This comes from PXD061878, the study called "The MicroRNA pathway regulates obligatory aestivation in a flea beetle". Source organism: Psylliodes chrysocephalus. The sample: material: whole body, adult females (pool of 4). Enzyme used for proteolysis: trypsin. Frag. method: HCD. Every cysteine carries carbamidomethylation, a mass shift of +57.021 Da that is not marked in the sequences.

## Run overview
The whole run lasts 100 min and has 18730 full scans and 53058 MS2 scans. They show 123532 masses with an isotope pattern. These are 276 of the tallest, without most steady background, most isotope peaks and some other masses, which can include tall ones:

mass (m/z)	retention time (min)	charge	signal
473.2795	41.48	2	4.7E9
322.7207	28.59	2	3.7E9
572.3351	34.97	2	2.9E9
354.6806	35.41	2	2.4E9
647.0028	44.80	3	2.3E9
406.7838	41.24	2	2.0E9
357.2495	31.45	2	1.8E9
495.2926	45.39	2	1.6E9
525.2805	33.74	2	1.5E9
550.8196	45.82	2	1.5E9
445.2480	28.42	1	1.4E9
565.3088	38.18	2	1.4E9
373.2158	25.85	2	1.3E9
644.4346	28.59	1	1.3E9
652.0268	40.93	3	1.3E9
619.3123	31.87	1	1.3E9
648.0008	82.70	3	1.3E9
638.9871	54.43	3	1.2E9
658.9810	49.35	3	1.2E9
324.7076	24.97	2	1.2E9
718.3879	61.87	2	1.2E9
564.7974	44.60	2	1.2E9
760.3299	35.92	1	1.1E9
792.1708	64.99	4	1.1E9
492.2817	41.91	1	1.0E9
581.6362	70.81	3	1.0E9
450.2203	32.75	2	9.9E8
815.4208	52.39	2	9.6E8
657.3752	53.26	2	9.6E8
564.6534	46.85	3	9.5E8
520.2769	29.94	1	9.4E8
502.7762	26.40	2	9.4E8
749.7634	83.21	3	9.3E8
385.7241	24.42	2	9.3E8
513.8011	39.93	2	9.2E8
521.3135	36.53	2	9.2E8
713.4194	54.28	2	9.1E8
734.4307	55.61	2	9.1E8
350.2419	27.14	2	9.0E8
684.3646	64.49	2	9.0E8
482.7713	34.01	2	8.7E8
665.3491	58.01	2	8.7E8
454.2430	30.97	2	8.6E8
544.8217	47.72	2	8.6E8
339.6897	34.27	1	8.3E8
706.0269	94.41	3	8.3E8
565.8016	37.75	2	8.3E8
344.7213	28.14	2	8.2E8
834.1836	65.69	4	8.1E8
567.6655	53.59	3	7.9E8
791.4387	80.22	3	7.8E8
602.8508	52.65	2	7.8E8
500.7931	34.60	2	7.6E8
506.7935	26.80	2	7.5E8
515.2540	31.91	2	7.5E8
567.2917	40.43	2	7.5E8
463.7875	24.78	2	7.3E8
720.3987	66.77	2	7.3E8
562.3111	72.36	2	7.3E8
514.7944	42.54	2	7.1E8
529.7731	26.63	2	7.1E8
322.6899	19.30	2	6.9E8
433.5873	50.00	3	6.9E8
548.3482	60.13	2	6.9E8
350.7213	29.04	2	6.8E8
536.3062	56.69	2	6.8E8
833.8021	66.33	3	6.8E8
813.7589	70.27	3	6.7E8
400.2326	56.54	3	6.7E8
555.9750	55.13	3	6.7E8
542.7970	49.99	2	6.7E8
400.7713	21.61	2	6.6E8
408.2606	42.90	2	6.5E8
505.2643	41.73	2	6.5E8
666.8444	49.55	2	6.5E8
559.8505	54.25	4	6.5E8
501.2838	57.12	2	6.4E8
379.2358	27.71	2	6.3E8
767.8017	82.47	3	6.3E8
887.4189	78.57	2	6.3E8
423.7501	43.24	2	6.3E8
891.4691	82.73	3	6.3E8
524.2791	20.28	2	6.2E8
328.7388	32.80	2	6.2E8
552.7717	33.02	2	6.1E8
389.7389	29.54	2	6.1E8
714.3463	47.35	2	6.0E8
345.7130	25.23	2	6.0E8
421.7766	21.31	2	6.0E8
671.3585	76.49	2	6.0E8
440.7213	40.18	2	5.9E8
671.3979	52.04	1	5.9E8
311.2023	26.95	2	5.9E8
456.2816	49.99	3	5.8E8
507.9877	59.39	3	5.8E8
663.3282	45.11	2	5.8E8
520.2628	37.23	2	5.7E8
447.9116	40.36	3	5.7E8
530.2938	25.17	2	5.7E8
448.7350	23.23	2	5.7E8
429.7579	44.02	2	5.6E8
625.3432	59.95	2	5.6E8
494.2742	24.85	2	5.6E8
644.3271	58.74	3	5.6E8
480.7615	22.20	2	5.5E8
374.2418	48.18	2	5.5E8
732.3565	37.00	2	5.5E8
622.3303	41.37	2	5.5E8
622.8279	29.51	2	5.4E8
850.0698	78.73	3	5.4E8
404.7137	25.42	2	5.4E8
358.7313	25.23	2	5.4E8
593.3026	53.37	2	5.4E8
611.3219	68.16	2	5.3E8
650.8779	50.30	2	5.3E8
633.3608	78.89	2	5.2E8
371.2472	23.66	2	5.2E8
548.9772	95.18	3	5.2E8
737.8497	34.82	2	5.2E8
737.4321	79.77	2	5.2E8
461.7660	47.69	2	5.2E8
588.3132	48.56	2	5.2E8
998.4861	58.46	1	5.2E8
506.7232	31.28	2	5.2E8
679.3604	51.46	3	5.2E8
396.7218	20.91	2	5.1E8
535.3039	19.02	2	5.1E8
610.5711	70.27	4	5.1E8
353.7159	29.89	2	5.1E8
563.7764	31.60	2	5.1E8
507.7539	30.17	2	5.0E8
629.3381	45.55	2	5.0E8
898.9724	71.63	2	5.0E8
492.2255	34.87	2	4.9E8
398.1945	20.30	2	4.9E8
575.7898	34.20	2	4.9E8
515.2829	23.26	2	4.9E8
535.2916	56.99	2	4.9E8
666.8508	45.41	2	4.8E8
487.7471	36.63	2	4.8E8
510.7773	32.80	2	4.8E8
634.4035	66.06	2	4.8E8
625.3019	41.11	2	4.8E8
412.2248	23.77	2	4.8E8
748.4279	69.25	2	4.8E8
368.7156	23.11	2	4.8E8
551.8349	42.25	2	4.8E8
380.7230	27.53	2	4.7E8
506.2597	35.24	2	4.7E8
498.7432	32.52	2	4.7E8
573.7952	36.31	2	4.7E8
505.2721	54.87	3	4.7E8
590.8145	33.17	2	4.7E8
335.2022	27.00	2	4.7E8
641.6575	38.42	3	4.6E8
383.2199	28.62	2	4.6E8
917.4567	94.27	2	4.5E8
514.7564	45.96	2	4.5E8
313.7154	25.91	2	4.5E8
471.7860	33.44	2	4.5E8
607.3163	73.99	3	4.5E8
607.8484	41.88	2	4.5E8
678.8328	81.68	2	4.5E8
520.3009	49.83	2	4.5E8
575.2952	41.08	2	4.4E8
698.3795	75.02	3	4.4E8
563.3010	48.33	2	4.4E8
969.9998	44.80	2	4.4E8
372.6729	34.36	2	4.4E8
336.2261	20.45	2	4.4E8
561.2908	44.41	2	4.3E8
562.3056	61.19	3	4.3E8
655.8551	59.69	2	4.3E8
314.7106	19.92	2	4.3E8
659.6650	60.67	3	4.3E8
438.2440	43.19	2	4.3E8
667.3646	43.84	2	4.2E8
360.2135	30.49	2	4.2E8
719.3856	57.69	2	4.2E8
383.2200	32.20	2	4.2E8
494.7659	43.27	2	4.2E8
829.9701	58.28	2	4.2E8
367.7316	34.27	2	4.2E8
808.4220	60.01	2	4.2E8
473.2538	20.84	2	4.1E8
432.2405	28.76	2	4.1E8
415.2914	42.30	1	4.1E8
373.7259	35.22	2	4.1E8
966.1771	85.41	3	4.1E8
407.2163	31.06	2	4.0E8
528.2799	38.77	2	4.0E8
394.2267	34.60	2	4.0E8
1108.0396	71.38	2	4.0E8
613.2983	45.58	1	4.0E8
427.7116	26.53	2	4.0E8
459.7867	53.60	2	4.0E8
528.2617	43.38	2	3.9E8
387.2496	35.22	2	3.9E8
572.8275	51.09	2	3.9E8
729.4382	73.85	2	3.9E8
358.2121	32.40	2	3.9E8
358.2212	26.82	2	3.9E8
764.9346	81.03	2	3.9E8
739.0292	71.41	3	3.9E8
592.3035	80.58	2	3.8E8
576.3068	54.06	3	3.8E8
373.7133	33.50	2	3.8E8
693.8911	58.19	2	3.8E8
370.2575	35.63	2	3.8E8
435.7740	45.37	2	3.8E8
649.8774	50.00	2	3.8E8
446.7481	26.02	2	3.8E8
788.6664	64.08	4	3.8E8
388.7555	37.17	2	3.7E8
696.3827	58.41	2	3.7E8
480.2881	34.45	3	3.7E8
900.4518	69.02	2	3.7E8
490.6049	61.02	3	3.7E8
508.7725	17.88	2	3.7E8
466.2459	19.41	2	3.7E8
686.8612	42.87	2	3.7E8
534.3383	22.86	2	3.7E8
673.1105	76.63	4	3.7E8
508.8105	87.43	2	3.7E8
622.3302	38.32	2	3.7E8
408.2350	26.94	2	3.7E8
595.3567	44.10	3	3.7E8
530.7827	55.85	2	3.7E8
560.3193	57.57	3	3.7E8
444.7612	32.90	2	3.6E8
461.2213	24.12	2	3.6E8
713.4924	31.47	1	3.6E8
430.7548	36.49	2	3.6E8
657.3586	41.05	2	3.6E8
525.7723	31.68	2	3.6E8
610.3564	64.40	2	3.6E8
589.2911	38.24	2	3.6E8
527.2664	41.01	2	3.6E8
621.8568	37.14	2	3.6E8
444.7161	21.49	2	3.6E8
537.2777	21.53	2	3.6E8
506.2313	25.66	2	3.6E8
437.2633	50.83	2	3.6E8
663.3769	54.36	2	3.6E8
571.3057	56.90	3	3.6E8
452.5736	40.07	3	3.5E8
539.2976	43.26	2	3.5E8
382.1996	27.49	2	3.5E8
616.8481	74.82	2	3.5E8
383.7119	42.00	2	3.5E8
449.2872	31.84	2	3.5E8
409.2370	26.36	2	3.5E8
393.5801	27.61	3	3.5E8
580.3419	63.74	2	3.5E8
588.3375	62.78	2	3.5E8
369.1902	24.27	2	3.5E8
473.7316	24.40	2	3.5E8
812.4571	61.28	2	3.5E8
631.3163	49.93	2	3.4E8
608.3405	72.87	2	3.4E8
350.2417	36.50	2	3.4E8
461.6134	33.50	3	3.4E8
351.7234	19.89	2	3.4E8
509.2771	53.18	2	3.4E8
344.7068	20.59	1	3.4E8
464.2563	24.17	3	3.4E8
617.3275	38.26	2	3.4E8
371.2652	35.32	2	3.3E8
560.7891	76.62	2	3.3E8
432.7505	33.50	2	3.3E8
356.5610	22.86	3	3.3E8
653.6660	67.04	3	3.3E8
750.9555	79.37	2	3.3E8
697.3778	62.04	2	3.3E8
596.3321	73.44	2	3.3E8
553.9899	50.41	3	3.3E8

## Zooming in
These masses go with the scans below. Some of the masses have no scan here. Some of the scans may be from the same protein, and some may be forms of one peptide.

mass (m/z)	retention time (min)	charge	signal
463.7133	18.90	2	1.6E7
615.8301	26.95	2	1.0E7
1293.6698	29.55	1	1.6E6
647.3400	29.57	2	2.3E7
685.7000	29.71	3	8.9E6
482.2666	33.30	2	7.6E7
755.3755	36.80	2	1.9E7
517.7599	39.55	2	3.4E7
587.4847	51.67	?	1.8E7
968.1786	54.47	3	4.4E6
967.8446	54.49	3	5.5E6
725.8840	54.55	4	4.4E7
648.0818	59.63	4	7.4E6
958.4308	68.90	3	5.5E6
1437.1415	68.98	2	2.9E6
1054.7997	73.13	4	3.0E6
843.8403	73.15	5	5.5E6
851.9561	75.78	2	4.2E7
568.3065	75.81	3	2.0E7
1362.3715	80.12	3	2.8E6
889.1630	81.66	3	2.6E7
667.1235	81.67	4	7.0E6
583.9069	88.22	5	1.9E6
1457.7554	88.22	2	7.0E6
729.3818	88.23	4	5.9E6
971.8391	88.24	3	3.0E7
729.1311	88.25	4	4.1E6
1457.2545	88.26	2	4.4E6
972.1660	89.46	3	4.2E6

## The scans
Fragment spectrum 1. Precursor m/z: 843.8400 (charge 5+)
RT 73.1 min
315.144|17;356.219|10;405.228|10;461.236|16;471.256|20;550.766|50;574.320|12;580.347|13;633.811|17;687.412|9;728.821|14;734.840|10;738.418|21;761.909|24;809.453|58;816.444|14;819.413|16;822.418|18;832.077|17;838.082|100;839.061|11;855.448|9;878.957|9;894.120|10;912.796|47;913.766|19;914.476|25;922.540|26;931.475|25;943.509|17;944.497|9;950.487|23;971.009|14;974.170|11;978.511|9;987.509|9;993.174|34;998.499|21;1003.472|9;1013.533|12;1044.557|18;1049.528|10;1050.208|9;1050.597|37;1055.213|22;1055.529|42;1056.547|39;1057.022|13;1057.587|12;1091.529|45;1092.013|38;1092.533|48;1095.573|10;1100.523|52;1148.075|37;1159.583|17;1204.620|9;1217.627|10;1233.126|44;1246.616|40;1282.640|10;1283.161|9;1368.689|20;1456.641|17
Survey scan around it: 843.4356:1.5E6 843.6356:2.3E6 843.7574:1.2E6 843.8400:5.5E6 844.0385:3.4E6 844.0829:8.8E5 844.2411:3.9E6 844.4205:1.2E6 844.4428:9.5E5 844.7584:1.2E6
Possible sequences:
- KDNLPGLAIQWGAIGDVGLLADTQEDHRELEVGGTLQQR as its M+2 isotope (confidence 90%)
Fragment matches:
b8 809.453
y25+++ 912.796
y19++ 1091.529
y22++ 1233.126
b10 1050.597
y20++ 1148.075
y28+++ 993.174
b9 922.540
y13++ 761.909
y26+++ 950.487
y29+++ 1055.213
y17++ 998.499
b7 738.418
y25++ 1368.689
b4 471.256
y22+++ 822.418
internal QW 315.144
y14++ 819.413
b16-H2O++ 816.444
internal PGLAIQ 580.347
y27+++ 974.170
b8++ 405.228
y23++ 1282.640
y21++ 1204.620
y9 987.509
y23+++ 855.448

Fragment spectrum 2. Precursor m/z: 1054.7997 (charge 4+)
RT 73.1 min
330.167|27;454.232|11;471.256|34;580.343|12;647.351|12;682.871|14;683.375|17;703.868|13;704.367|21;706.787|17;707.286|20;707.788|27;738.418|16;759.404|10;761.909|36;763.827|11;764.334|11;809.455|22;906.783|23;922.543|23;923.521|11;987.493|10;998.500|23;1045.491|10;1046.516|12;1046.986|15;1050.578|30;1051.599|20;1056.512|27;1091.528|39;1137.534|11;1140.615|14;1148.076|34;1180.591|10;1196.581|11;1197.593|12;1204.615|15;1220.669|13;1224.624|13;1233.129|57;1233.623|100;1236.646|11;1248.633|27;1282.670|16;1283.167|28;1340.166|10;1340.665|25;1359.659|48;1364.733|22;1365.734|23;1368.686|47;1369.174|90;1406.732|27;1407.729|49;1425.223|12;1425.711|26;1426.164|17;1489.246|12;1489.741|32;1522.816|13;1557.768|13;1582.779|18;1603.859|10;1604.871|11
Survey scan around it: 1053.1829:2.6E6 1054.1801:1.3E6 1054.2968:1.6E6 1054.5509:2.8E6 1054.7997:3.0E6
Possible sequences:
- KDNLPGLAIQWGAIGDVGLLADTQEDHRELEVGGTLQQR as its M+3 isotope (confidence 90%)
Fragment matches:
y22++ isotope 1233.623
y22++ 1233.129
y25-H2O++ 1359.659
y25++ 1368.686
y19++ 1091.528
y13++ 761.909
b4 471.256
y20++ 1148.076
y28++ isotope 1489.741
y23++ isotope 1283.167
y24++ isotope 1340.665
y17++ 998.500
b13 isotope 1365.734
b9 922.543
b13 1364.733
b8 809.455
b13++ isotope 683.375
y23++ 1282.670
b7 738.418
y21++ 1204.615
b13++ 682.871
y22-NH3++ 1224.624
y13 1522.816
internal PGLAIQ 580.343
y28++ 1489.246
b12++ 647.351
y26++ 1425.223
b4-NH3 454.232
y7 759.404
y24++ 1340.166

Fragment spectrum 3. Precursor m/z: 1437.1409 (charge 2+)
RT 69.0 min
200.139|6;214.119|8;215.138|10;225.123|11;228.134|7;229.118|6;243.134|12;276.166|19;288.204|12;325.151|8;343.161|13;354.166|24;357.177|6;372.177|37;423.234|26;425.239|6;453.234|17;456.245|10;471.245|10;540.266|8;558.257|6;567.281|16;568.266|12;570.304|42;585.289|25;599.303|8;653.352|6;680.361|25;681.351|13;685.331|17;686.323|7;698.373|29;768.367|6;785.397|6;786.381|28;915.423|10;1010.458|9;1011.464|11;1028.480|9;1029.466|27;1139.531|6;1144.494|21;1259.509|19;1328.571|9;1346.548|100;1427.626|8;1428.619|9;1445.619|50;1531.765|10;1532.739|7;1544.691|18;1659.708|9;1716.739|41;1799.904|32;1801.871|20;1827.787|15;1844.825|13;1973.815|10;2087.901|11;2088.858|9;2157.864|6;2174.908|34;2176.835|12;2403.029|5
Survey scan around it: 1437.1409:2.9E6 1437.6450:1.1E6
Possible sequences:
- ELEVNISNEQGDVVSDDNETDFFTR as its M+1 isotope (confidence 98%)
Fragment matches:
y11 1346.548
y12 1445.619
y4 570.304
y15 1716.739
b3 372.177
y19 2174.908
b6 698.373
y6 786.381
y8 1029.466
y3 423.234
b6-H2O 680.361
b5 585.289
b3-H2O 354.166
y9 1144.494
y2 276.166
y10 1259.509
y13 1544.691
y5 685.331
b4-H2O 453.234
b5-H2O 567.281
y16-NH3 1827.787
b6-NH3 681.351
internal EVN 343.161
b2 243.134
b5-NH3 568.266
b9-NH3 1011.464
b2-H2O 225.123
y18 2087.901
y17 1973.815
y7 915.423
b4 471.245
a2 215.138
internal LEVN 456.245
b9 1028.480
y14 1659.708
precursor-H2O++ 1427.626
internal EVN-H2O 325.151
internal VN 214.119
internal NI 228.134
internal EV 229.118
internal NI-CO 200.139
y19-NH3 2157.864
b7 785.397
b10-NH3 1139.531

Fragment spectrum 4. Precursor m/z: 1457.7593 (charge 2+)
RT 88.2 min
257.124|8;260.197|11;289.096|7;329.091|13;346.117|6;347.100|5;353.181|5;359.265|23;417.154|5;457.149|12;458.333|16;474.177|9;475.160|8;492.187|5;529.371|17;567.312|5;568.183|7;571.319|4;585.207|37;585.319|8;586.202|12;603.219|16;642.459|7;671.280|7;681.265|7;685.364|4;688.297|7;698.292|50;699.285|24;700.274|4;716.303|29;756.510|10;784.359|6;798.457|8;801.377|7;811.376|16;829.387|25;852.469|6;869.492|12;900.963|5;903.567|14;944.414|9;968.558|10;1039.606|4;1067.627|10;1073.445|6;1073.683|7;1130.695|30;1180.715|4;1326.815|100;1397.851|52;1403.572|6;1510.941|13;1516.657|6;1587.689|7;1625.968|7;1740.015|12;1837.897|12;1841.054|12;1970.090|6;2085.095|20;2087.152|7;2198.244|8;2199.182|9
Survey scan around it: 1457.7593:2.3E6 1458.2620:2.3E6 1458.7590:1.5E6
Possible sequences:
- EGCQQLIDETNDIAPVGGIFNLAVVLK as its M+1 isotope (confidence 99%)
Fragment matches:
y13 1326.815
y14 1397.851
b6-H2O 698.292
b5-H2O 585.207
y11 1130.695
b6 716.303
b7 829.387
y3 359.265
y5 529.371
y4 458.333
b7-H2O 811.376
b5 603.219
y8 903.567
b3-H2O 329.091
y15 1510.941
y18 1841.054
b4-H2O 457.149
y17 1740.015
y2 260.197
b8 944.414
internal GCQQ 474.177
internal QQ 257.124
b4 475.160
y16 1625.968
y6 642.459
b14 1587.689
internal CQ 289.096
b12 1403.572
y19 1970.090
b13 1516.657
internal GCQ 346.117
b3 347.100
internal CQQ 417.154

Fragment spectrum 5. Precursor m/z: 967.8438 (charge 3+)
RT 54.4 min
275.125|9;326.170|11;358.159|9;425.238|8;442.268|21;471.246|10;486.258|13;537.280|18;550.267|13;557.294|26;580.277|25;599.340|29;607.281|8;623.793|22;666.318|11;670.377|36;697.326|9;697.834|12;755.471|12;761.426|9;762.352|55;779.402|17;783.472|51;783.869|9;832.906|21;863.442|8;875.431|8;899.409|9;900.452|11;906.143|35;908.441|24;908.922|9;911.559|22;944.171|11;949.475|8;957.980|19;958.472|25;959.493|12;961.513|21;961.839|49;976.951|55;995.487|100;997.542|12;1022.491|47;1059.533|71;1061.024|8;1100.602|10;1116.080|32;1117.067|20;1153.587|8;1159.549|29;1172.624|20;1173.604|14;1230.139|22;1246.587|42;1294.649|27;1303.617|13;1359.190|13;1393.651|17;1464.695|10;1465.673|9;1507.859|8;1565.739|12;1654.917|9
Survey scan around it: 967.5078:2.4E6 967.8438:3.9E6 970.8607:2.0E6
Possible sequences:
- ALKEDLIKPLDVTAFSHNELEQAYR as its M+1 isotope (confidence 99%)
Fragment matches:
y17++ 995.487
y18++ 1059.533
b7 783.472
precursor-NH3+++ 961.839
y8 1022.491
y10 1246.587
b6 670.377
y23+++ 906.143
y19++ 1116.080
y9 1159.549
y22++ 1294.649
b5 557.294
y9++ 580.277
y7 908.441
y10++ 623.793
b8 911.559
y21++ 1230.139
y14++ 832.906
precursor-H2O+++ 961.513
b4 442.268
y20++ 1172.624
y4 537.280
y11 1393.651
y6 779.402
b21-H2O++ 1173.604
internal LKED 486.258
y13 1565.739
a7 755.471
y5 666.318
internal PLD 326.170
y12 1464.695
internal EDLI 471.246
b15 1654.917
y11++ 697.326
internal EDL 358.159
b4-NH3 425.238
b14 1507.859
y22+++ 863.442

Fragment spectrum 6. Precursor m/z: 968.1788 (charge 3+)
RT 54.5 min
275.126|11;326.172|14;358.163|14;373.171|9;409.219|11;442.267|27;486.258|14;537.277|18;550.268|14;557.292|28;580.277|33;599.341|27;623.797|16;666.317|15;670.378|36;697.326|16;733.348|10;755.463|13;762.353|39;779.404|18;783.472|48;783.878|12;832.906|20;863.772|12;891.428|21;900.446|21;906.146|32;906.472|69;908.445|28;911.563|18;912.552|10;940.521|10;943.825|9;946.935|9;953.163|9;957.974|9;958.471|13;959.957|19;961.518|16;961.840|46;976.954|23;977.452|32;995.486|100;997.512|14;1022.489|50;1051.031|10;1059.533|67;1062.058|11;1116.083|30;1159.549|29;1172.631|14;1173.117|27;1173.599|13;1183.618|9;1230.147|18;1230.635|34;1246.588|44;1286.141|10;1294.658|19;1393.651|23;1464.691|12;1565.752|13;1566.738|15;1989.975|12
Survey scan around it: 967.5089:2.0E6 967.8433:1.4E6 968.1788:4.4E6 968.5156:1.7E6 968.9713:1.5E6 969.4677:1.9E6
Possible sequences:
- ALKEDLIKPLDVTAFSHNELEQAYR as its M+2 isotope (confidence 99%)
Fragment matches:
y17++ 995.486
y18++ 1059.533
y8 1022.489
b7 783.472
precursor-NH3+++ 961.840
y10 1246.588
b6 670.378
y9++ 580.277
y19++ 1116.083
y9 1159.549
b5 557.292
y7 908.445
b4 442.267
y11 1393.651
y7-NH3 891.428
y14++ 832.906
y22++ 1294.658
y21++ 1230.147
y6 779.404
y4 537.277
b8 911.563
y10++ 623.797
precursor-H2O+++ 961.518
y11++ 697.326
y5 666.317
internal PLD 326.172
internal LKED 486.258
internal EDL 358.163
y20++ 1172.631
a7 755.463
y13 1565.752
y17 1989.975
y12 1464.691
y3 409.219
y18-NH3++ 1051.031
y22-NH3++ 1286.141
internal KED 373.171

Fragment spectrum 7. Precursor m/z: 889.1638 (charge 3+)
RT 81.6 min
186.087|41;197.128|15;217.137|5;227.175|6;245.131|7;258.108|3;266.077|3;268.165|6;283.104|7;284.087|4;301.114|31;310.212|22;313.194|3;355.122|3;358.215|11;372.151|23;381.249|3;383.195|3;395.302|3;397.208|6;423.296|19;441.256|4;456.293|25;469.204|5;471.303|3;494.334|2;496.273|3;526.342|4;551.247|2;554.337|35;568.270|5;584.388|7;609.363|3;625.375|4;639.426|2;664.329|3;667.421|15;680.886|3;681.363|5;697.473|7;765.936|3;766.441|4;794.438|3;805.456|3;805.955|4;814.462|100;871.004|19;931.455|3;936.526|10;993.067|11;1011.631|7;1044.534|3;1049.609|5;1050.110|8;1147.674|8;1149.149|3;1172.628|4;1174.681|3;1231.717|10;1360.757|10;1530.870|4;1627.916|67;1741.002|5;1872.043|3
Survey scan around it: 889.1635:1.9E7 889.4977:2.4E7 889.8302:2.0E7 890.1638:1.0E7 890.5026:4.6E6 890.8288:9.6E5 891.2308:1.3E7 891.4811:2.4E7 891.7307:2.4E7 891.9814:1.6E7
Possible sequences:
- NADAPVILMIPGIEGYSNILKPLAR (confidence 99%)
Fragment matches:
y15++ 814.462
y15 1627.916
b2 186.087
internal PVILM 554.337
b3 301.114
y4 456.293
b4 372.151
internal PVI 310.212
y16++ 871.004
internal PVIL 423.296
internal PV 197.128
internal PVILMI 667.421
internal ILM 358.215
y18++ 993.067
y12 1360.757
y11 1231.717
y17++ 936.526
y21++ 1147.674
y19++ isotope 1050.110
y9 1011.631
internal LM 245.131
b3-H2O 283.104
y5 584.388
y6 697.473
internal PGIE 397.208
internal IL 227.175
internal APV 268.165
y19++ 1049.609
b7 681.363
b6 568.270
y16 1741.002
internal LM-CO 217.137
b5 469.204
y15-NH3++ 805.955
y14 1530.870
a8 766.441
b3-NH3 284.087
internal APVI 381.249
b7-NH3 664.329
b4-NH3 355.122
y12++ 680.886
y17 1872.043
y14++ 765.936
internal DAPV 383.195
b8 794.438
y15-H2O++ 805.456
internal ILMI 471.303
internal ADA 258.108
b6-NH3 551.247

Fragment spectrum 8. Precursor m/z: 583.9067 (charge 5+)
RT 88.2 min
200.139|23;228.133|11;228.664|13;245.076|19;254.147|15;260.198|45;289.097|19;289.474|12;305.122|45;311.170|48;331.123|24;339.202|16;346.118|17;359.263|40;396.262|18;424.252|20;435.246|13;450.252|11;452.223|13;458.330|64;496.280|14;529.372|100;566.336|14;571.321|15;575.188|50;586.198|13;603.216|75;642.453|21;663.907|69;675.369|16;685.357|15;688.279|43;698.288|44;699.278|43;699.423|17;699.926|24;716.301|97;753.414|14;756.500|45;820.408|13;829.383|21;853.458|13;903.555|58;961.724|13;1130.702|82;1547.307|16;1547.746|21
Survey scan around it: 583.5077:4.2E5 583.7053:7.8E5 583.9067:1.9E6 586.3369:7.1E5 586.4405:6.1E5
Possible sequences:
- EGCQQLIDETNDIAPVGGIFNLAVVLK as its M+2 isotope (confidence 95%)
- EGCQQLIDETN[Deamidated]DIAPVGGIFNLAVVLK as its M+1 isotope (confidence 5%)
Fragment matches (top candidate):
y5 529.372
b6 716.301
y11 1130.702
b5 603.216
y13++ 663.907
y4 458.330
y8 903.555
internal PVGG 311.170
y7 756.500
y2 260.198
b6-H2O 698.288
b6-NH3 699.278
y3 359.263
y14++ isotope 699.926
internal TND 331.123
internal NL-CO 200.139
y6 642.453
b7 829.383
internal PVGGI 424.252
internal DE 245.076
internal CQ 289.097
y14++ 699.423
internal GCQ 346.118
internal PVG 254.147
internal PVGGIF 571.321
b5-NH3 586.198
internal NL 228.133

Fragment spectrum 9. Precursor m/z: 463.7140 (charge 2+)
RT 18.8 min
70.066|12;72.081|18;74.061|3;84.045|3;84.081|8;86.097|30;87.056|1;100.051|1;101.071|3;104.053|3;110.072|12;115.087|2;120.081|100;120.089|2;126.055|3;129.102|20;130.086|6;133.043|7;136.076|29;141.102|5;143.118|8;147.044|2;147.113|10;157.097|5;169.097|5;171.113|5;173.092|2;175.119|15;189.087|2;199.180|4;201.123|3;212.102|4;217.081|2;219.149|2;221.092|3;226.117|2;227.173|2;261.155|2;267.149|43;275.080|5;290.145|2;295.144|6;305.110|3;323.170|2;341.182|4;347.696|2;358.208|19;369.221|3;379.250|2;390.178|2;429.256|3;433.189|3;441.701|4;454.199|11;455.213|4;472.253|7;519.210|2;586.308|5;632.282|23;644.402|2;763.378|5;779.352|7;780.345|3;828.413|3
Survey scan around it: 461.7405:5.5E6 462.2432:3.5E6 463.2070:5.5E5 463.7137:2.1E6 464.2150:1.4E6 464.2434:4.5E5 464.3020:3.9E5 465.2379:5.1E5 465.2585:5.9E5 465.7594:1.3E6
Possible sequences:
- FFCNPNK (confidence 99%)
Fragment matches:
Imm-F 120.081
a2 267.149
y5 632.282
y1-H2O 129.102
y3 358.208
Imm-P 70.066
y1 147.113
Imm-K-NH3 84.081
y6 779.352
Imm-C(cam) 133.043
y4 472.253
b2 295.144
y1-NH3 130.086
internal CN 275.080
y3-NH3 341.182
internal NP 212.102
y2 261.155
y6++ 390.178
Imm-N 87.056

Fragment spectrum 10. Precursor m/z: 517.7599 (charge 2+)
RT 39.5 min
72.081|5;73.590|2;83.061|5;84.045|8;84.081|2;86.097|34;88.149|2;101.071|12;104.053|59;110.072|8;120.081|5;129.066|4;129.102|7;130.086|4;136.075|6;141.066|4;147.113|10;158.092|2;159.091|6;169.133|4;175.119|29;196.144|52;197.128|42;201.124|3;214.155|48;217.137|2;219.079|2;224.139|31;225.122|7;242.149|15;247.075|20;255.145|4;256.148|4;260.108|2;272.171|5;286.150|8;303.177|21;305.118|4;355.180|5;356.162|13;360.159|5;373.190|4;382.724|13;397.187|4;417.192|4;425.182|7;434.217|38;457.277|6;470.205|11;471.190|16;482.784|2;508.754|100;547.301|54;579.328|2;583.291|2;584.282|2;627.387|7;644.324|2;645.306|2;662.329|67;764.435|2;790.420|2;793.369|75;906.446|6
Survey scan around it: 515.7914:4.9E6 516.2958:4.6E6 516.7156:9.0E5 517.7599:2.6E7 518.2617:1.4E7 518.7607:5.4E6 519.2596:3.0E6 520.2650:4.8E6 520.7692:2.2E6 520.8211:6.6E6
Possible sequences:
- QLMDLMQR (confidence 99%)
Fragment matches:
precursor-H2O++ 508.754
y6 793.369
y5 662.329
Imm-M 104.053
y4 547.301
a2 214.155
y3 434.217
Imm-L/I 86.097
b2-H2O 224.139
y1 175.119
y2 303.177
internal MD 247.075
b4-NH3 471.190
b2 242.149
b3-NH3 356.162
a1 101.071
b4-H2O 470.205
Imm-Q-NH3 84.045
y2-NH3 286.150
b2-NH3 225.122
y7 906.446
b3-H2O 355.180
internal LMD 360.159
y3-NH3 417.192
b3 373.190
y6++ 397.187
internal MD-CO 219.079
y1-NH3 158.092
internal MQ 260.108
b5-H2O 583.291
y5-NH3 645.306
y5-H2O 644.324

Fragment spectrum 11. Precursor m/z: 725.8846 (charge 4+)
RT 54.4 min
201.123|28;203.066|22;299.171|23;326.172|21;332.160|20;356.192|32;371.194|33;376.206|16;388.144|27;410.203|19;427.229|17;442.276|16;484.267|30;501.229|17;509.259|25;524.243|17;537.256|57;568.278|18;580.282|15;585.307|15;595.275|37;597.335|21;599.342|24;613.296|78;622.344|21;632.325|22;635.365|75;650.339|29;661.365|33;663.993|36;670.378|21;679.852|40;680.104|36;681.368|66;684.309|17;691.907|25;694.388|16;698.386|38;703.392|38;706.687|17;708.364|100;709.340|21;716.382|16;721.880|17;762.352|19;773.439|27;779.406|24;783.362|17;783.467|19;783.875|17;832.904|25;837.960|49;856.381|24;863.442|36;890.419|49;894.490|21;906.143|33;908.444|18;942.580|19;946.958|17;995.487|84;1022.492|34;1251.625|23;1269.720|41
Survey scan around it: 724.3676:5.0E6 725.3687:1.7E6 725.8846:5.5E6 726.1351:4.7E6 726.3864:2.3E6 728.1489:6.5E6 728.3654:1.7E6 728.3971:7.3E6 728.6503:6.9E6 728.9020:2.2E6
Possible sequences:
- ALKEDLIKPLDVTAFSHNELEQAYR (confidence 99%)
Fragment matches:
y17++ 995.487
y15++ 890.419
y23++++ 679.852
y23++++ isotope 680.104
y17+++ 663.993
y22+++ 863.442
y8 1022.492
internal LEQ 371.194
y23+++ 906.143
y14++ 832.904
y6 779.406
internal PLD 326.172
b6 670.378
b7 783.467
y7 908.444
y18+++ 706.687
y13++ 783.362
y16++ 946.958
y9++ 580.282

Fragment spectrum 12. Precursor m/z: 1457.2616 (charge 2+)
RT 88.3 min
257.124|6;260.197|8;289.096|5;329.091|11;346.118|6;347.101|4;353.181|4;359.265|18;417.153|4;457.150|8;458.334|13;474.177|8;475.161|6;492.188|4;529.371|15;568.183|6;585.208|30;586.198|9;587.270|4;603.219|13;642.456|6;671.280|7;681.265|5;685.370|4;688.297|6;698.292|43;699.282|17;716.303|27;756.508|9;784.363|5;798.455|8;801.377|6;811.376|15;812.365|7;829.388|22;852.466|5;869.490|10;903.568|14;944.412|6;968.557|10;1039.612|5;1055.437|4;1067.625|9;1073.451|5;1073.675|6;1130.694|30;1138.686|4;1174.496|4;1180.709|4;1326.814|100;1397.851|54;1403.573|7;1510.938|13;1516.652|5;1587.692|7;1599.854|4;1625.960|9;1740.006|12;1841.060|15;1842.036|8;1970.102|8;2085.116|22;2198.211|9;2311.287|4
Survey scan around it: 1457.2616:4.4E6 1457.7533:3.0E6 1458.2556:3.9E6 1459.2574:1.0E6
Possible sequences:
- EGCQQLIDETNDIAPVGGIFNLAVVLK (confidence 99%)
Fragment matches:
y13 1326.814
y14 1397.851
b6-H2O 698.292
y11 1130.694
b5-H2O 585.208
b6 716.303
y20 2085.116
b7 829.388
y3 359.265
b6-NH3 699.282
y5 529.371
b7-H2O 811.376
y18 1841.060
y8 903.568
b5 603.219
y15 1510.938
y4 458.334
y17 1740.006
b3-H2O 329.091
y21 2198.211
y16 1625.960
b5-NH3 586.198
b4-H2O 457.150
y2 260.197
internal GCQQ 474.177
y19 1970.102
b12 1403.573
b7-NH3 812.365
b14 1587.692
b8 944.412
y6 642.456
b4 475.161
y10 1073.675
internal QQ 257.124
internal GCQ 346.118
internal CQ 289.096
b9 1073.451
b13 1516.652
internal CQQ 417.153
b10 1174.496
y22 2311.287
b9-H2O 1055.437
b3 347.101

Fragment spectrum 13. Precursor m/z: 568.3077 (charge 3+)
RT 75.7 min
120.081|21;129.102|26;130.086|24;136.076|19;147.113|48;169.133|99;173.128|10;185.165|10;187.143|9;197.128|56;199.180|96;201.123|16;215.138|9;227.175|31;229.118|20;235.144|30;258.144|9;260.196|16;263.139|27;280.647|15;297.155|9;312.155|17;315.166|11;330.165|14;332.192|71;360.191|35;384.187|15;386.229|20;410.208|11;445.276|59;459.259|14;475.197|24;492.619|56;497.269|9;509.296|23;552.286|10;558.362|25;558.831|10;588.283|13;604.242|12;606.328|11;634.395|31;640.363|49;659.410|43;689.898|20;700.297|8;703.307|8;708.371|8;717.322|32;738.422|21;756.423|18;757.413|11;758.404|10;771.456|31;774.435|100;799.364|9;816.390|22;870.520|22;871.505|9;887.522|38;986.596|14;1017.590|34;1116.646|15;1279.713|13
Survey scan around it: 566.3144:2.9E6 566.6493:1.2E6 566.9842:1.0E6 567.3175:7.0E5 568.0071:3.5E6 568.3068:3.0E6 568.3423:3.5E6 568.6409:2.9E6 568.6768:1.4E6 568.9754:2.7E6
Possible sequences:
- LSNCIEVLDTLLGQK (confidence 99%)
Fragment matches:
y7 774.435
y3 332.192
y4 445.276
y1 147.113
y6 659.410
y8 887.522
b6 717.322
y1-H2O 129.102
y5 558.362
b4 475.197
y1-NH3 130.086
b7 816.390
y7-H2O 756.423
internal LDT-H2O 312.155
b2 201.123
internal LDT 330.165
y9 986.596
b5 588.283
b3 315.166
y7-NH3 757.413
a2 173.128
y2-NH3 258.144
b3-H2O 297.155
b7-NH3 799.364
b6-NH3 700.297

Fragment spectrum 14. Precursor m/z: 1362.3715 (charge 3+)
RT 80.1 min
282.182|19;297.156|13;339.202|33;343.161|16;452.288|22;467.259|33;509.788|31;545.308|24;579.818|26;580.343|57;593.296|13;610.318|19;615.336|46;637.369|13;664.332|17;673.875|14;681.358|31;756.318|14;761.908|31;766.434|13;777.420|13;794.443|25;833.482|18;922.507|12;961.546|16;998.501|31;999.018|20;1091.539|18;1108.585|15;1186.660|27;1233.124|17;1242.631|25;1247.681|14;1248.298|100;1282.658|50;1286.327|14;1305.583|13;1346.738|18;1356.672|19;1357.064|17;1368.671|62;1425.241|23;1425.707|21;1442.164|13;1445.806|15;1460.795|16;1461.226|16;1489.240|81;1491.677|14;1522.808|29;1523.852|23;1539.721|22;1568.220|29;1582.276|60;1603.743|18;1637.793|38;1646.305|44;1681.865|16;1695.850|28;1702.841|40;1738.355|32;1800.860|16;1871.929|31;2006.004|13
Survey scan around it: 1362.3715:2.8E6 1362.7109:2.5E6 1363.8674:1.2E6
Possible sequences:
- DNLPGLAIQWGAIGDVGLLADTQEDHRELEVGGTLQQR (confidence 90%)
Fragment matches:
y28++ 1489.240
y25++ 1368.671
y29++ 1582.276
internal PGLAIQ 580.343
y23++ 1282.658
y11++ 615.336
y30++ 1646.305
y31++ 1702.841
y30-NH3++ 1637.793
internal PGLA 339.202
y32++ 1738.355
b7 681.358
y35++ 1871.929
y17++ 998.501
y13++ 761.908
y13 1522.808
b8 794.443
y26++ 1425.241
internal PGLAI 452.288
b6 610.318
precursor-NH3+++ 1356.672
y19++ 1091.539
b7-NH3 664.332
y22++ 1233.124
b3 343.161
b10 1108.585
b8-NH3 777.420
b6-NH3 593.296
b9 922.507

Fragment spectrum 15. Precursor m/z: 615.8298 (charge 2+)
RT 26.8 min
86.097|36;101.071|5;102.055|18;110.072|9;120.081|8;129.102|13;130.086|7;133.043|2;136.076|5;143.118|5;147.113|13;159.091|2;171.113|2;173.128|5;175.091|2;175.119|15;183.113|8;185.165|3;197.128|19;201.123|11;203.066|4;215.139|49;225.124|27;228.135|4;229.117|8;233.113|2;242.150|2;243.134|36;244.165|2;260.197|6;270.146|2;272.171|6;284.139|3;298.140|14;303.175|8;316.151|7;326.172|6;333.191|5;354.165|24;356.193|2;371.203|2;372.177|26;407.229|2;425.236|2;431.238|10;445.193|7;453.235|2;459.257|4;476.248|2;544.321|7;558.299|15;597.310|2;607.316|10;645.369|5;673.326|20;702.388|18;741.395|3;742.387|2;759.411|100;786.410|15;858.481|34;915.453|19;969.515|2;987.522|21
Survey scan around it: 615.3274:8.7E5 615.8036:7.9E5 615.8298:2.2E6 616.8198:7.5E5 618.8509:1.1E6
Possible sequences:
- ELEVGGTLQQR as its M+1 isotope (confidence 99%)
Fragment matches:
y7 759.411
a2 215.139
b2 243.134
Imm-L/I 86.097
y8 858.481
b2-H2O 225.124
b3 372.177
b3-H2O 354.165
y9 987.522
a1 102.055
y6 702.388
y1 175.119
internal EV-CO 201.123
y3 431.238
internal EV 229.117
y2 303.175
y4 544.321
y5 645.369
Imm-Q 101.071
y7-H2O 741.395
y7-H2O++ 371.203
b4-H2O 453.235
y7-NH3 742.387
internal LQ 242.150
y9-H2O 969.515

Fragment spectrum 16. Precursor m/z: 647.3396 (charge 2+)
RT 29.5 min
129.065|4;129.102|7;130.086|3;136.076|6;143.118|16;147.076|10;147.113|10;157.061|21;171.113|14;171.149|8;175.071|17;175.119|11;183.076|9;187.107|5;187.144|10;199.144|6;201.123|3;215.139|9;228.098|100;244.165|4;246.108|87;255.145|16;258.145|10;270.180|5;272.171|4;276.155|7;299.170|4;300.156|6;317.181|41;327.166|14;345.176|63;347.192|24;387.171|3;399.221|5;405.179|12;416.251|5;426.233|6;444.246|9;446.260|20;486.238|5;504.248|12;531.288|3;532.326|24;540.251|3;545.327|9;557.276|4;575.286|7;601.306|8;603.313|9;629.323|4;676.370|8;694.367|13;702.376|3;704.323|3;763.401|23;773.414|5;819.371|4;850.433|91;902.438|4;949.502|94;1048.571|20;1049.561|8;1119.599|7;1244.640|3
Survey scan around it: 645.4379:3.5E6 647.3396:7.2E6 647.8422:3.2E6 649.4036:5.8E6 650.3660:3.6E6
Possible sequences:
- SSAVVSSMVVAEK (confidence 99%)
Fragment matches:
b3-H2O 228.098
y9 949.502
y8 850.433
b3 246.108
b4 345.176
a4 317.181
y3 347.192
y7 763.401
b2-H2O 157.061
y10 1048.571
y4 446.260
b2 175.071
internal AV-CO 143.118
internal AV 171.113
b4-H2O 327.166
internal VSSM 405.179
y2-H2O 258.145
y1 147.113
a2 147.076
y5 545.327
b5 444.246
internal VV-CO 171.149
y6 676.370
y11 1119.599
y1-H2O 129.102
y2 276.155
internal VV 199.144
internal VAE 300.156
b5-H2O 426.233
a5 416.251
internal VS 187.107
internal AVV 270.180
internal VVAE 399.221
y1-NH3 130.086

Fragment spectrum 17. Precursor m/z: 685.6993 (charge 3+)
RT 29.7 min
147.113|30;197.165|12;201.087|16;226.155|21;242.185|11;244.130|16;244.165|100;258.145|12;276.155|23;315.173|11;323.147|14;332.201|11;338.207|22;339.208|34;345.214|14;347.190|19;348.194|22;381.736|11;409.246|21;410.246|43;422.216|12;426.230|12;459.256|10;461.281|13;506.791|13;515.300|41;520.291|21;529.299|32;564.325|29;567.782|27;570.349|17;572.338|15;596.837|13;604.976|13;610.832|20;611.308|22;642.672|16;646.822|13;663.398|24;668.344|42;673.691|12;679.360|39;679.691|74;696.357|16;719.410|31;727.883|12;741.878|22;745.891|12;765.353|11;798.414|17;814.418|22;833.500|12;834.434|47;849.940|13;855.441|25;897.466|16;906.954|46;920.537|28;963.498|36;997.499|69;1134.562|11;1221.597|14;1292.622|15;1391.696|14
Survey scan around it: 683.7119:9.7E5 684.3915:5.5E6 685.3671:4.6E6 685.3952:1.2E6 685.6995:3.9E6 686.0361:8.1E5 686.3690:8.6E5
Possible sequences:
- KLNAHVVASHYDFLNTPK as its M+1 isotope (confidence 99%)
Fragment matches:
y2 244.165
precursor-NH3+++ 679.691
y8 997.499
y7 834.434
y16++ 906.954
b4-NH3 410.246
b12++ 668.344
precursor-H2O+++ 679.360
y17++ 963.498
b3-NH3 339.208
b10++ 529.299
y6 719.410
y1 147.113
b5 564.325
b9 920.537
y9++ 567.782
b15++ 855.441
b6 663.398
y10++ 611.308
y14++ 814.418
b13++ 741.878
y2-H2O 226.155
b10-H2O++ 520.291
b11++ 610.832
b14++ 798.414
b16-NH3++ 897.466
y17+++ 642.672
y12++ 696.357
y5 572.338
y11 1292.622
y10 1221.597
y12 1391.696
y3 345.214
internal NAH 323.147
y15++ 849.940
y11++ 646.822
y16+++ 604.976
b8 833.500
internal VAS 258.145
y13++ 745.891
internal NAHV 422.216
y9 1134.562
b7++ 381.736
b2 242.185
b6++ 332.201
y4 459.256

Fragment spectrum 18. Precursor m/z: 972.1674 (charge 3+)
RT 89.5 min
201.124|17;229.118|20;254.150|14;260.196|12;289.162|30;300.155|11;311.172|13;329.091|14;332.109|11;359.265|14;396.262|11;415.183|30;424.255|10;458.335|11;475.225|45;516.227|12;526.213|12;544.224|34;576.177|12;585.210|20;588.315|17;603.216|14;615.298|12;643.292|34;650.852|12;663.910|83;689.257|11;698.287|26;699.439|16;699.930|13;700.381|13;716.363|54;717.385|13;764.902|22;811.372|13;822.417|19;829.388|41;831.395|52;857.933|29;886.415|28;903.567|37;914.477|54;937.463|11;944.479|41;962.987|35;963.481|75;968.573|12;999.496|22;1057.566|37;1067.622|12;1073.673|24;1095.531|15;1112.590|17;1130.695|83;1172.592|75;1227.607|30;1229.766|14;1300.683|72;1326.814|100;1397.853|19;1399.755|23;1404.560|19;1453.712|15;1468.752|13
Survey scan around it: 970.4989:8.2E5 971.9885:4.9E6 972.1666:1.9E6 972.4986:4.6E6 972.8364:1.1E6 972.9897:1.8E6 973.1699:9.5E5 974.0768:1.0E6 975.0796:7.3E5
Relative to scan 12, this peptide measures about 0.97 Da heavier. Recurring here: that scan's y2, y3, y4, y8, y10, y11, y13 and y14. Shifted by that mass: that scan's b12 to 1404.560.
Possible sequences:
- EGCQQLIDETN[Deamidated]DIAPVGGIFNLAVVLK (confidence 90%)
Fragment matches:
y13 1326.814
y13++ 663.910
y11 1130.695
b7 829.388
y8 903.567
internal N[Deamidated]DIA 415.183
b6-H2O 698.287
y10 1073.673
b5-H2O 585.210
y14 1397.853
b12 1404.560
internal PVG 254.150
y3 359.265
b5 603.216
y12 1229.766
b3-H2O 329.091
internal PVGG 311.172
b7-H2O 811.372
y2 260.196
y4 458.335
internal TN[Deamidated]D 332.109
internal DIA 300.155
internal PVGGI 424.255

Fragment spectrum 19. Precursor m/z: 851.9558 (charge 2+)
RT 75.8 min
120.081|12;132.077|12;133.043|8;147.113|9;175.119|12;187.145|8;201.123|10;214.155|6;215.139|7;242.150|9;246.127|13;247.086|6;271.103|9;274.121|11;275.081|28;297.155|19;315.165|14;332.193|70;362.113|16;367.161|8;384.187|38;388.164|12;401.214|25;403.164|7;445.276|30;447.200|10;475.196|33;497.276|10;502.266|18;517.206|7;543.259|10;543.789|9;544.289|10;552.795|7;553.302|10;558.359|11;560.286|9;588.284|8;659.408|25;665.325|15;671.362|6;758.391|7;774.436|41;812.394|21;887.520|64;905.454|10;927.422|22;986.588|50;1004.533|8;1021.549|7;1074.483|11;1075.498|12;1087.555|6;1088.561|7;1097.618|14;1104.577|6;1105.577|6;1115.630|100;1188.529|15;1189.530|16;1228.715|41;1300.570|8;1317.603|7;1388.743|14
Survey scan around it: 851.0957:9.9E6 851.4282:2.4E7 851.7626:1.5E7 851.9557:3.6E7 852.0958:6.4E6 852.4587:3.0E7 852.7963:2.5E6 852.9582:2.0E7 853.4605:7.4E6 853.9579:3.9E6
Same neutral mass as scan 13, in a different charge state and at about the same time. Shared peaks include scan 13's y1, y3, y4, y5, y6, y7, y8 and y9.
Possible sequences:
- LSNCIEVLDTLLGQK (confidence 99%)
Fragment matches:
y10 1115.630
y3 332.193
y8 887.520
y9 986.588
y7 774.436
y11 1228.715
b4 475.196
y4 445.276
internal NC 275.081
y6 659.408
b3-H2O 297.155
internal SNC 362.113
b3 315.165
y12 1388.743
y10-H2O 1097.618
internal CI-CO 246.127
internal NCI 388.164
y5 558.359
internal CI 274.121
b2 201.123
a4 447.200
a5 560.286
y1 147.113
internal TL-CO 187.145
b5 588.284
Imm-C(cam) 133.043
internal CIE 403.164
internal NCIE 517.206
internal TL 215.139
internal NC-CO 247.086

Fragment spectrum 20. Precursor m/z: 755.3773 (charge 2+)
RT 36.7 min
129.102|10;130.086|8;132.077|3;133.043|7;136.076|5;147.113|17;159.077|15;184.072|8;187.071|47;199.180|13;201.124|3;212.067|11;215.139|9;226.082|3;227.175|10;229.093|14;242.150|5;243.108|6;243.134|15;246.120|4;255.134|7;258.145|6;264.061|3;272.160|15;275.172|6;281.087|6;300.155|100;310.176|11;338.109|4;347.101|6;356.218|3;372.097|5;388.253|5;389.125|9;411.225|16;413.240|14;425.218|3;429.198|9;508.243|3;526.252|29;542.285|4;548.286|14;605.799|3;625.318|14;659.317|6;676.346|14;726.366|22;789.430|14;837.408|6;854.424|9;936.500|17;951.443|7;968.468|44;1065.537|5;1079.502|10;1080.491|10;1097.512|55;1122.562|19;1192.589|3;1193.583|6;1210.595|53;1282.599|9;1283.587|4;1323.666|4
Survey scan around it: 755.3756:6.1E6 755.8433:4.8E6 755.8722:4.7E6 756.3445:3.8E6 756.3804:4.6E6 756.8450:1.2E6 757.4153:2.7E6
Possible sequences:
- DAILENQTVDTYK (confidence 99%)
Fragment matches:
b3 300.155
y9 1097.512
y10 1210.595
b2 187.071
y8 968.468
y4 526.252
y6 726.366
y1 147.113
y3 411.225
a3 272.160
internal LE 243.134
a2 159.077
y5 625.318
b4 413.240
internal IL-CO 199.180
y2 310.176
y9-H2O 1079.502
internal IL 227.175
y9-NH3 1080.491
y1-H2O 129.102
internal LE-CO 215.139
y7 854.424
y1-NH3 130.086
y8-NH3 951.443
internal NQ 243.108
Imm-Y 136.076
b5 542.285
y10++ 605.799
y10-H2O 1192.589
y4-H2O 508.243
internal ILE 356.218
internal TV 201.124
Probable co-eluting peptide: NNCGEFLQCLQK [z=2] - b2 229.093, y2 275.172, y3 388.253, b3 389.125, y4 548.286, y5 676.346, y6 789.430, y7 936.500, y8 1065.537, y9 1122.562, y10 1282.599

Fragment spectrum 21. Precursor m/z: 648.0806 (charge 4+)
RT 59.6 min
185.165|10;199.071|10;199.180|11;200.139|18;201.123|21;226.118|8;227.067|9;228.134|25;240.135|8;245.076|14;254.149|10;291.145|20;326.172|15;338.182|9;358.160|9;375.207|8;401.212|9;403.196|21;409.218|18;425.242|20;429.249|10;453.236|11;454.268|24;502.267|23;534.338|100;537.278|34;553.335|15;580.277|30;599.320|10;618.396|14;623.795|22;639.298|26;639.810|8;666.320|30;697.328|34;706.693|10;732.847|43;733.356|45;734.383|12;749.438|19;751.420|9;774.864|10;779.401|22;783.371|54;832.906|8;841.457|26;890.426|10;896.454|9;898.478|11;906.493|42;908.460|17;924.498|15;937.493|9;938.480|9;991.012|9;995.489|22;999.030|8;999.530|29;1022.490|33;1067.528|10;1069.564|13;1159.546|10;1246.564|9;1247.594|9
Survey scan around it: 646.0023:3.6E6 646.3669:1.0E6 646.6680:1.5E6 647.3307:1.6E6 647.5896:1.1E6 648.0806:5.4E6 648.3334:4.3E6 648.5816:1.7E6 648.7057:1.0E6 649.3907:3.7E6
Possible sequences:
- EDLIKPLDVTAFSHNELEQAYR as its M+1 isotope (confidence 99%)
Fragment matches:
y13++ 783.371
y12++ isotope 733.356
y12++ 732.847
b8-H2O 906.493
y4 537.278
y11++ 697.328
y8 1022.490
y9++ 580.277
y5 666.320
internal KPLD 454.268
y6 779.401
y10++ 623.795
y17++ 995.489
internal VT 201.123
internal PLDV 425.242
y3 409.218
b8 924.498
internal PLD 326.172
b2 245.076
b4-H2O 453.236
y15++ 890.426
y9 1159.546
y18+++ 706.693
y13-NH3++ 774.864
b16-H2O++ 896.454
y2 338.182
b2-H2O 227.067
b3 358.160
y14++ 832.906

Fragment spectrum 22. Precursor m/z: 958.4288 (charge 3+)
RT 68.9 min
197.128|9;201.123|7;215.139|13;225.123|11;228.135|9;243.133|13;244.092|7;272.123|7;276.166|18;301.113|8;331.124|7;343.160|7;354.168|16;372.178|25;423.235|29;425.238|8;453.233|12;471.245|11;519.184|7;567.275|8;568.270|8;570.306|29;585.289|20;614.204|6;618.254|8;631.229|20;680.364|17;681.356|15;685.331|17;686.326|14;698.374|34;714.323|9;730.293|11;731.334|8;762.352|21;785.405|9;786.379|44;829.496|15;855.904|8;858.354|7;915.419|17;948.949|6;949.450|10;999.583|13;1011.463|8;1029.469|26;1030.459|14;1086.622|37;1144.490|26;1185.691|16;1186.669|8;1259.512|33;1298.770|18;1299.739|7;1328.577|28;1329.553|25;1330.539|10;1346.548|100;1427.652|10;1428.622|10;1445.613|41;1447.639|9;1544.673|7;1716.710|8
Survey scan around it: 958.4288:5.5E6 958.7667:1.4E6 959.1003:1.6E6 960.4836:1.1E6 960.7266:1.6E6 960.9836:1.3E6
Possible sequences:
- ELEVNISNEQGDVVSDDNETDFFTR as its M+1 isotope (confidence 95%)
Fragment matches:
y11 1346.548
y6 786.379
y12 1445.613
b6 698.374
y10 1259.512
y4 570.306
y3 423.235
b12 1328.577
y8 1029.469
y9 1144.490
b3 372.178
b5 585.289
y2 276.166
y5 685.331
b6-H2O 680.364
y7 915.419
b3-H2O 354.168
b6-NH3 681.356
b2 243.133
a2 215.139
b4-H2O 453.233
b2-H2O 225.123
b4 471.245
b13 1427.652
internal NI 228.135
b7 785.405
b5-NH3 568.270
internal QGD 301.113
b9-NH3 1011.463
b5-H2O 567.275
y15 1716.710
internal IS 201.123
internal NE 244.092
internal SNE 331.124
internal EVN 343.160
y13 1544.673
internal GDV 272.123

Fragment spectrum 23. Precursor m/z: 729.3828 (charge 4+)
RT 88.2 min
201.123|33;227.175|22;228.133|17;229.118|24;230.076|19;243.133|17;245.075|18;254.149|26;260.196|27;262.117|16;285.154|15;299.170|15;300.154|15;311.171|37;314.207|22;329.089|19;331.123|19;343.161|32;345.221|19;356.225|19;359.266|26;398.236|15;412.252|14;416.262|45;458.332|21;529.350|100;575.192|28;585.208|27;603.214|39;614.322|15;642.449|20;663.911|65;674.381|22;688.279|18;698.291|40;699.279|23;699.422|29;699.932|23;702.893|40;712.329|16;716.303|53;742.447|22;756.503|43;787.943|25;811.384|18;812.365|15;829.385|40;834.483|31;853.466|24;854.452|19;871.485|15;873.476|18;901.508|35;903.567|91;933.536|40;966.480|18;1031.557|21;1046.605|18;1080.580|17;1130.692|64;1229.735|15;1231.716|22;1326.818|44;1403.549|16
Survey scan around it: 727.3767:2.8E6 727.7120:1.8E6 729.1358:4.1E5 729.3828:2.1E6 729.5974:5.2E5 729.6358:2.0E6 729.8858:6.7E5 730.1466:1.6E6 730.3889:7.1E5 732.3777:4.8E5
Possible sequences:
- EGCQQLIDETNDIAPVGGIFNLAVVLK as its M+1 isotope (confidence 98%)
Fragment matches:
y8 903.567
y13++ 663.911
y11 1130.692
b6 716.303
y13 1326.818
y7 756.503
b7 829.385
b6-H2O 698.291
b5 603.214
internal PVGG 311.171
internal ID-CO 201.123
internal NDI 343.161
y14++ 699.422
y2 260.196
b5-H2O 585.208
internal PVG 254.149
y3 359.266
internal ID 229.118
b6-NH3 699.279
internal LI 227.175
y4 458.332
y6 642.449
internal TND 331.123
internal ND 230.076
b3-H2O 329.089
internal DE 245.075
b7-H2O 811.384
internal NL 228.133
internal FN 262.117
b12 1403.549
internal DIA 300.154
internal NLA 299.170
internal NLAV 398.236
b7-NH3 812.365

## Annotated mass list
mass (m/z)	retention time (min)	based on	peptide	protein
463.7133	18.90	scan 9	FFCNPNK	Uncharacterized protein (A0A9P0CR35)
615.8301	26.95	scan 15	ELEVGGTLQQR as its M+1 isotope	Uncharacterized protein (A0A9P0CR35)
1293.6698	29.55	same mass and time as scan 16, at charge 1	SSAVVSSMVVAEK	Uncharacterized protein (A0A9P0CR35)
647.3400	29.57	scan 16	SSAVVSSMVVAEK	Uncharacterized protein (A0A9P0CR35)
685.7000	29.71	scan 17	KLNAHVVASHYDFLNTPK as its M+1 isotope	Uncharacterized protein (A0A9P0CR35)
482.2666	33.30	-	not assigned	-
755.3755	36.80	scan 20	DAILENQTVDTYK	Uncharacterized protein (A0A9P0CR35)
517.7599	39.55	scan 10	QLMDLMQR	Uncharacterized protein (A0A9P0CR35)
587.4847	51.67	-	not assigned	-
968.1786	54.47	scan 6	ALKEDLIKPLDVTAFSHNELEQAYR as its M+2 isotope	Uncharacterized protein (A0A9P0CR35)
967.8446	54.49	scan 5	ALKEDLIKPLDVTAFSHNELEQAYR as its M+1 isotope	Uncharacterized protein (A0A9P0CR35)
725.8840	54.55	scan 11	ALKEDLIKPLDVTAFSHNELEQAYR	Uncharacterized protein (A0A9P0CR35)
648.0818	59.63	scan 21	EDLIKPLDVTAFSHNELEQAYR as its M+1 isotope	Uncharacterized protein (A0A9P0CR35)
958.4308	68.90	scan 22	ELEVNISNEQGDVVSDDNETDFFTR as its M+1 isotope	Uncharacterized protein (A0A9P0CR35)
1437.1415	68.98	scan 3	ELEVNISNEQGDVVSDDNETDFFTR as its M+1 isotope	Uncharacterized protein (A0A9P0CR35)
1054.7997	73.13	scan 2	KDNLPGLAIQWGAIGDVGLLADTQEDHRELEVGGTLQQR as its M+3 isotope	Uncharacterized protein (A0A9P0CR35)
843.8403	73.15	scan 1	KDNLPGLAIQWGAIGDVGLLADTQEDHRELEVGGTLQQR as its M+2 isotope	Uncharacterized protein (A0A9P0CR35)
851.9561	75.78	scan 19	LSNCIEVLDTLLGQK	Uncharacterized protein (A0A9P0CR35)
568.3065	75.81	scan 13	LSNCIEVLDTLLGQK	Uncharacterized protein (A0A9P0CR35)
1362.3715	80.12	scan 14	DNLPGLAIQWGAIGDVGLLADTQEDHRELEVGGTLQQR	Uncharacterized protein (A0A9P0CR35)
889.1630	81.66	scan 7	NADAPVILMIPGIEGYSNILKPLAR	Uncharacterized protein (A0A9P0CR35)
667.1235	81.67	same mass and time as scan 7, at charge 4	NADAPVILMIPGIEGYSNILKPLAR	Uncharacterized protein (A0A9P0CR35)
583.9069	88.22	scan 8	EGCQQLIDETNDIAPVGGIFNLAVVLK as its M+2 isotope	Uncharacterized protein (A0A9P0CR35)
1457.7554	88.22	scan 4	EGCQQLIDETNDIAPVGGIFNLAVVLK as its M+1 isotope	Uncharacterized protein (A0A9P0CR35)
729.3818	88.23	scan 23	EGCQQLIDETNDIAPVGGIFNLAVVLK as its M+1 isotope	Uncharacterized protein (A0A9P0CR35)
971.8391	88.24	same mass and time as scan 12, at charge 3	EGCQQLIDETNDIAPVGGIFNLAVVLK	Uncharacterized protein (A0A9P0CR35)
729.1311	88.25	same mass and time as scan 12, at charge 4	EGCQQLIDETNDIAPVGGIFNLAVVLK	Uncharacterized protein (A0A9P0CR35)
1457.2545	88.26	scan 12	EGCQQLIDETNDIAPVGGIFNLAVVLK	Uncharacterized protein (A0A9P0CR35)
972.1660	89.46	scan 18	EGCQQLIDETN[Deamidated]DIAPVGGIFNLAVVLK	Uncharacterized protein (A0A9P0CR35)

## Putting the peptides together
- Scans 1, 2, 3, 4, 5, 6, 7, 8, 9, 10, 11, 12, 13, 14, 15, 16, 17, 18, 19, 20, 21, 22 and 23: 14 peptides of Uncharacterized protein (PSYICH_LOCUS4384, A0A9P0CR35). These scans cover residues 1604-1636, 1667-1673, 1739-1778, 1839-1905, 1975-1999 and 2024-2066 of its 2276 residues.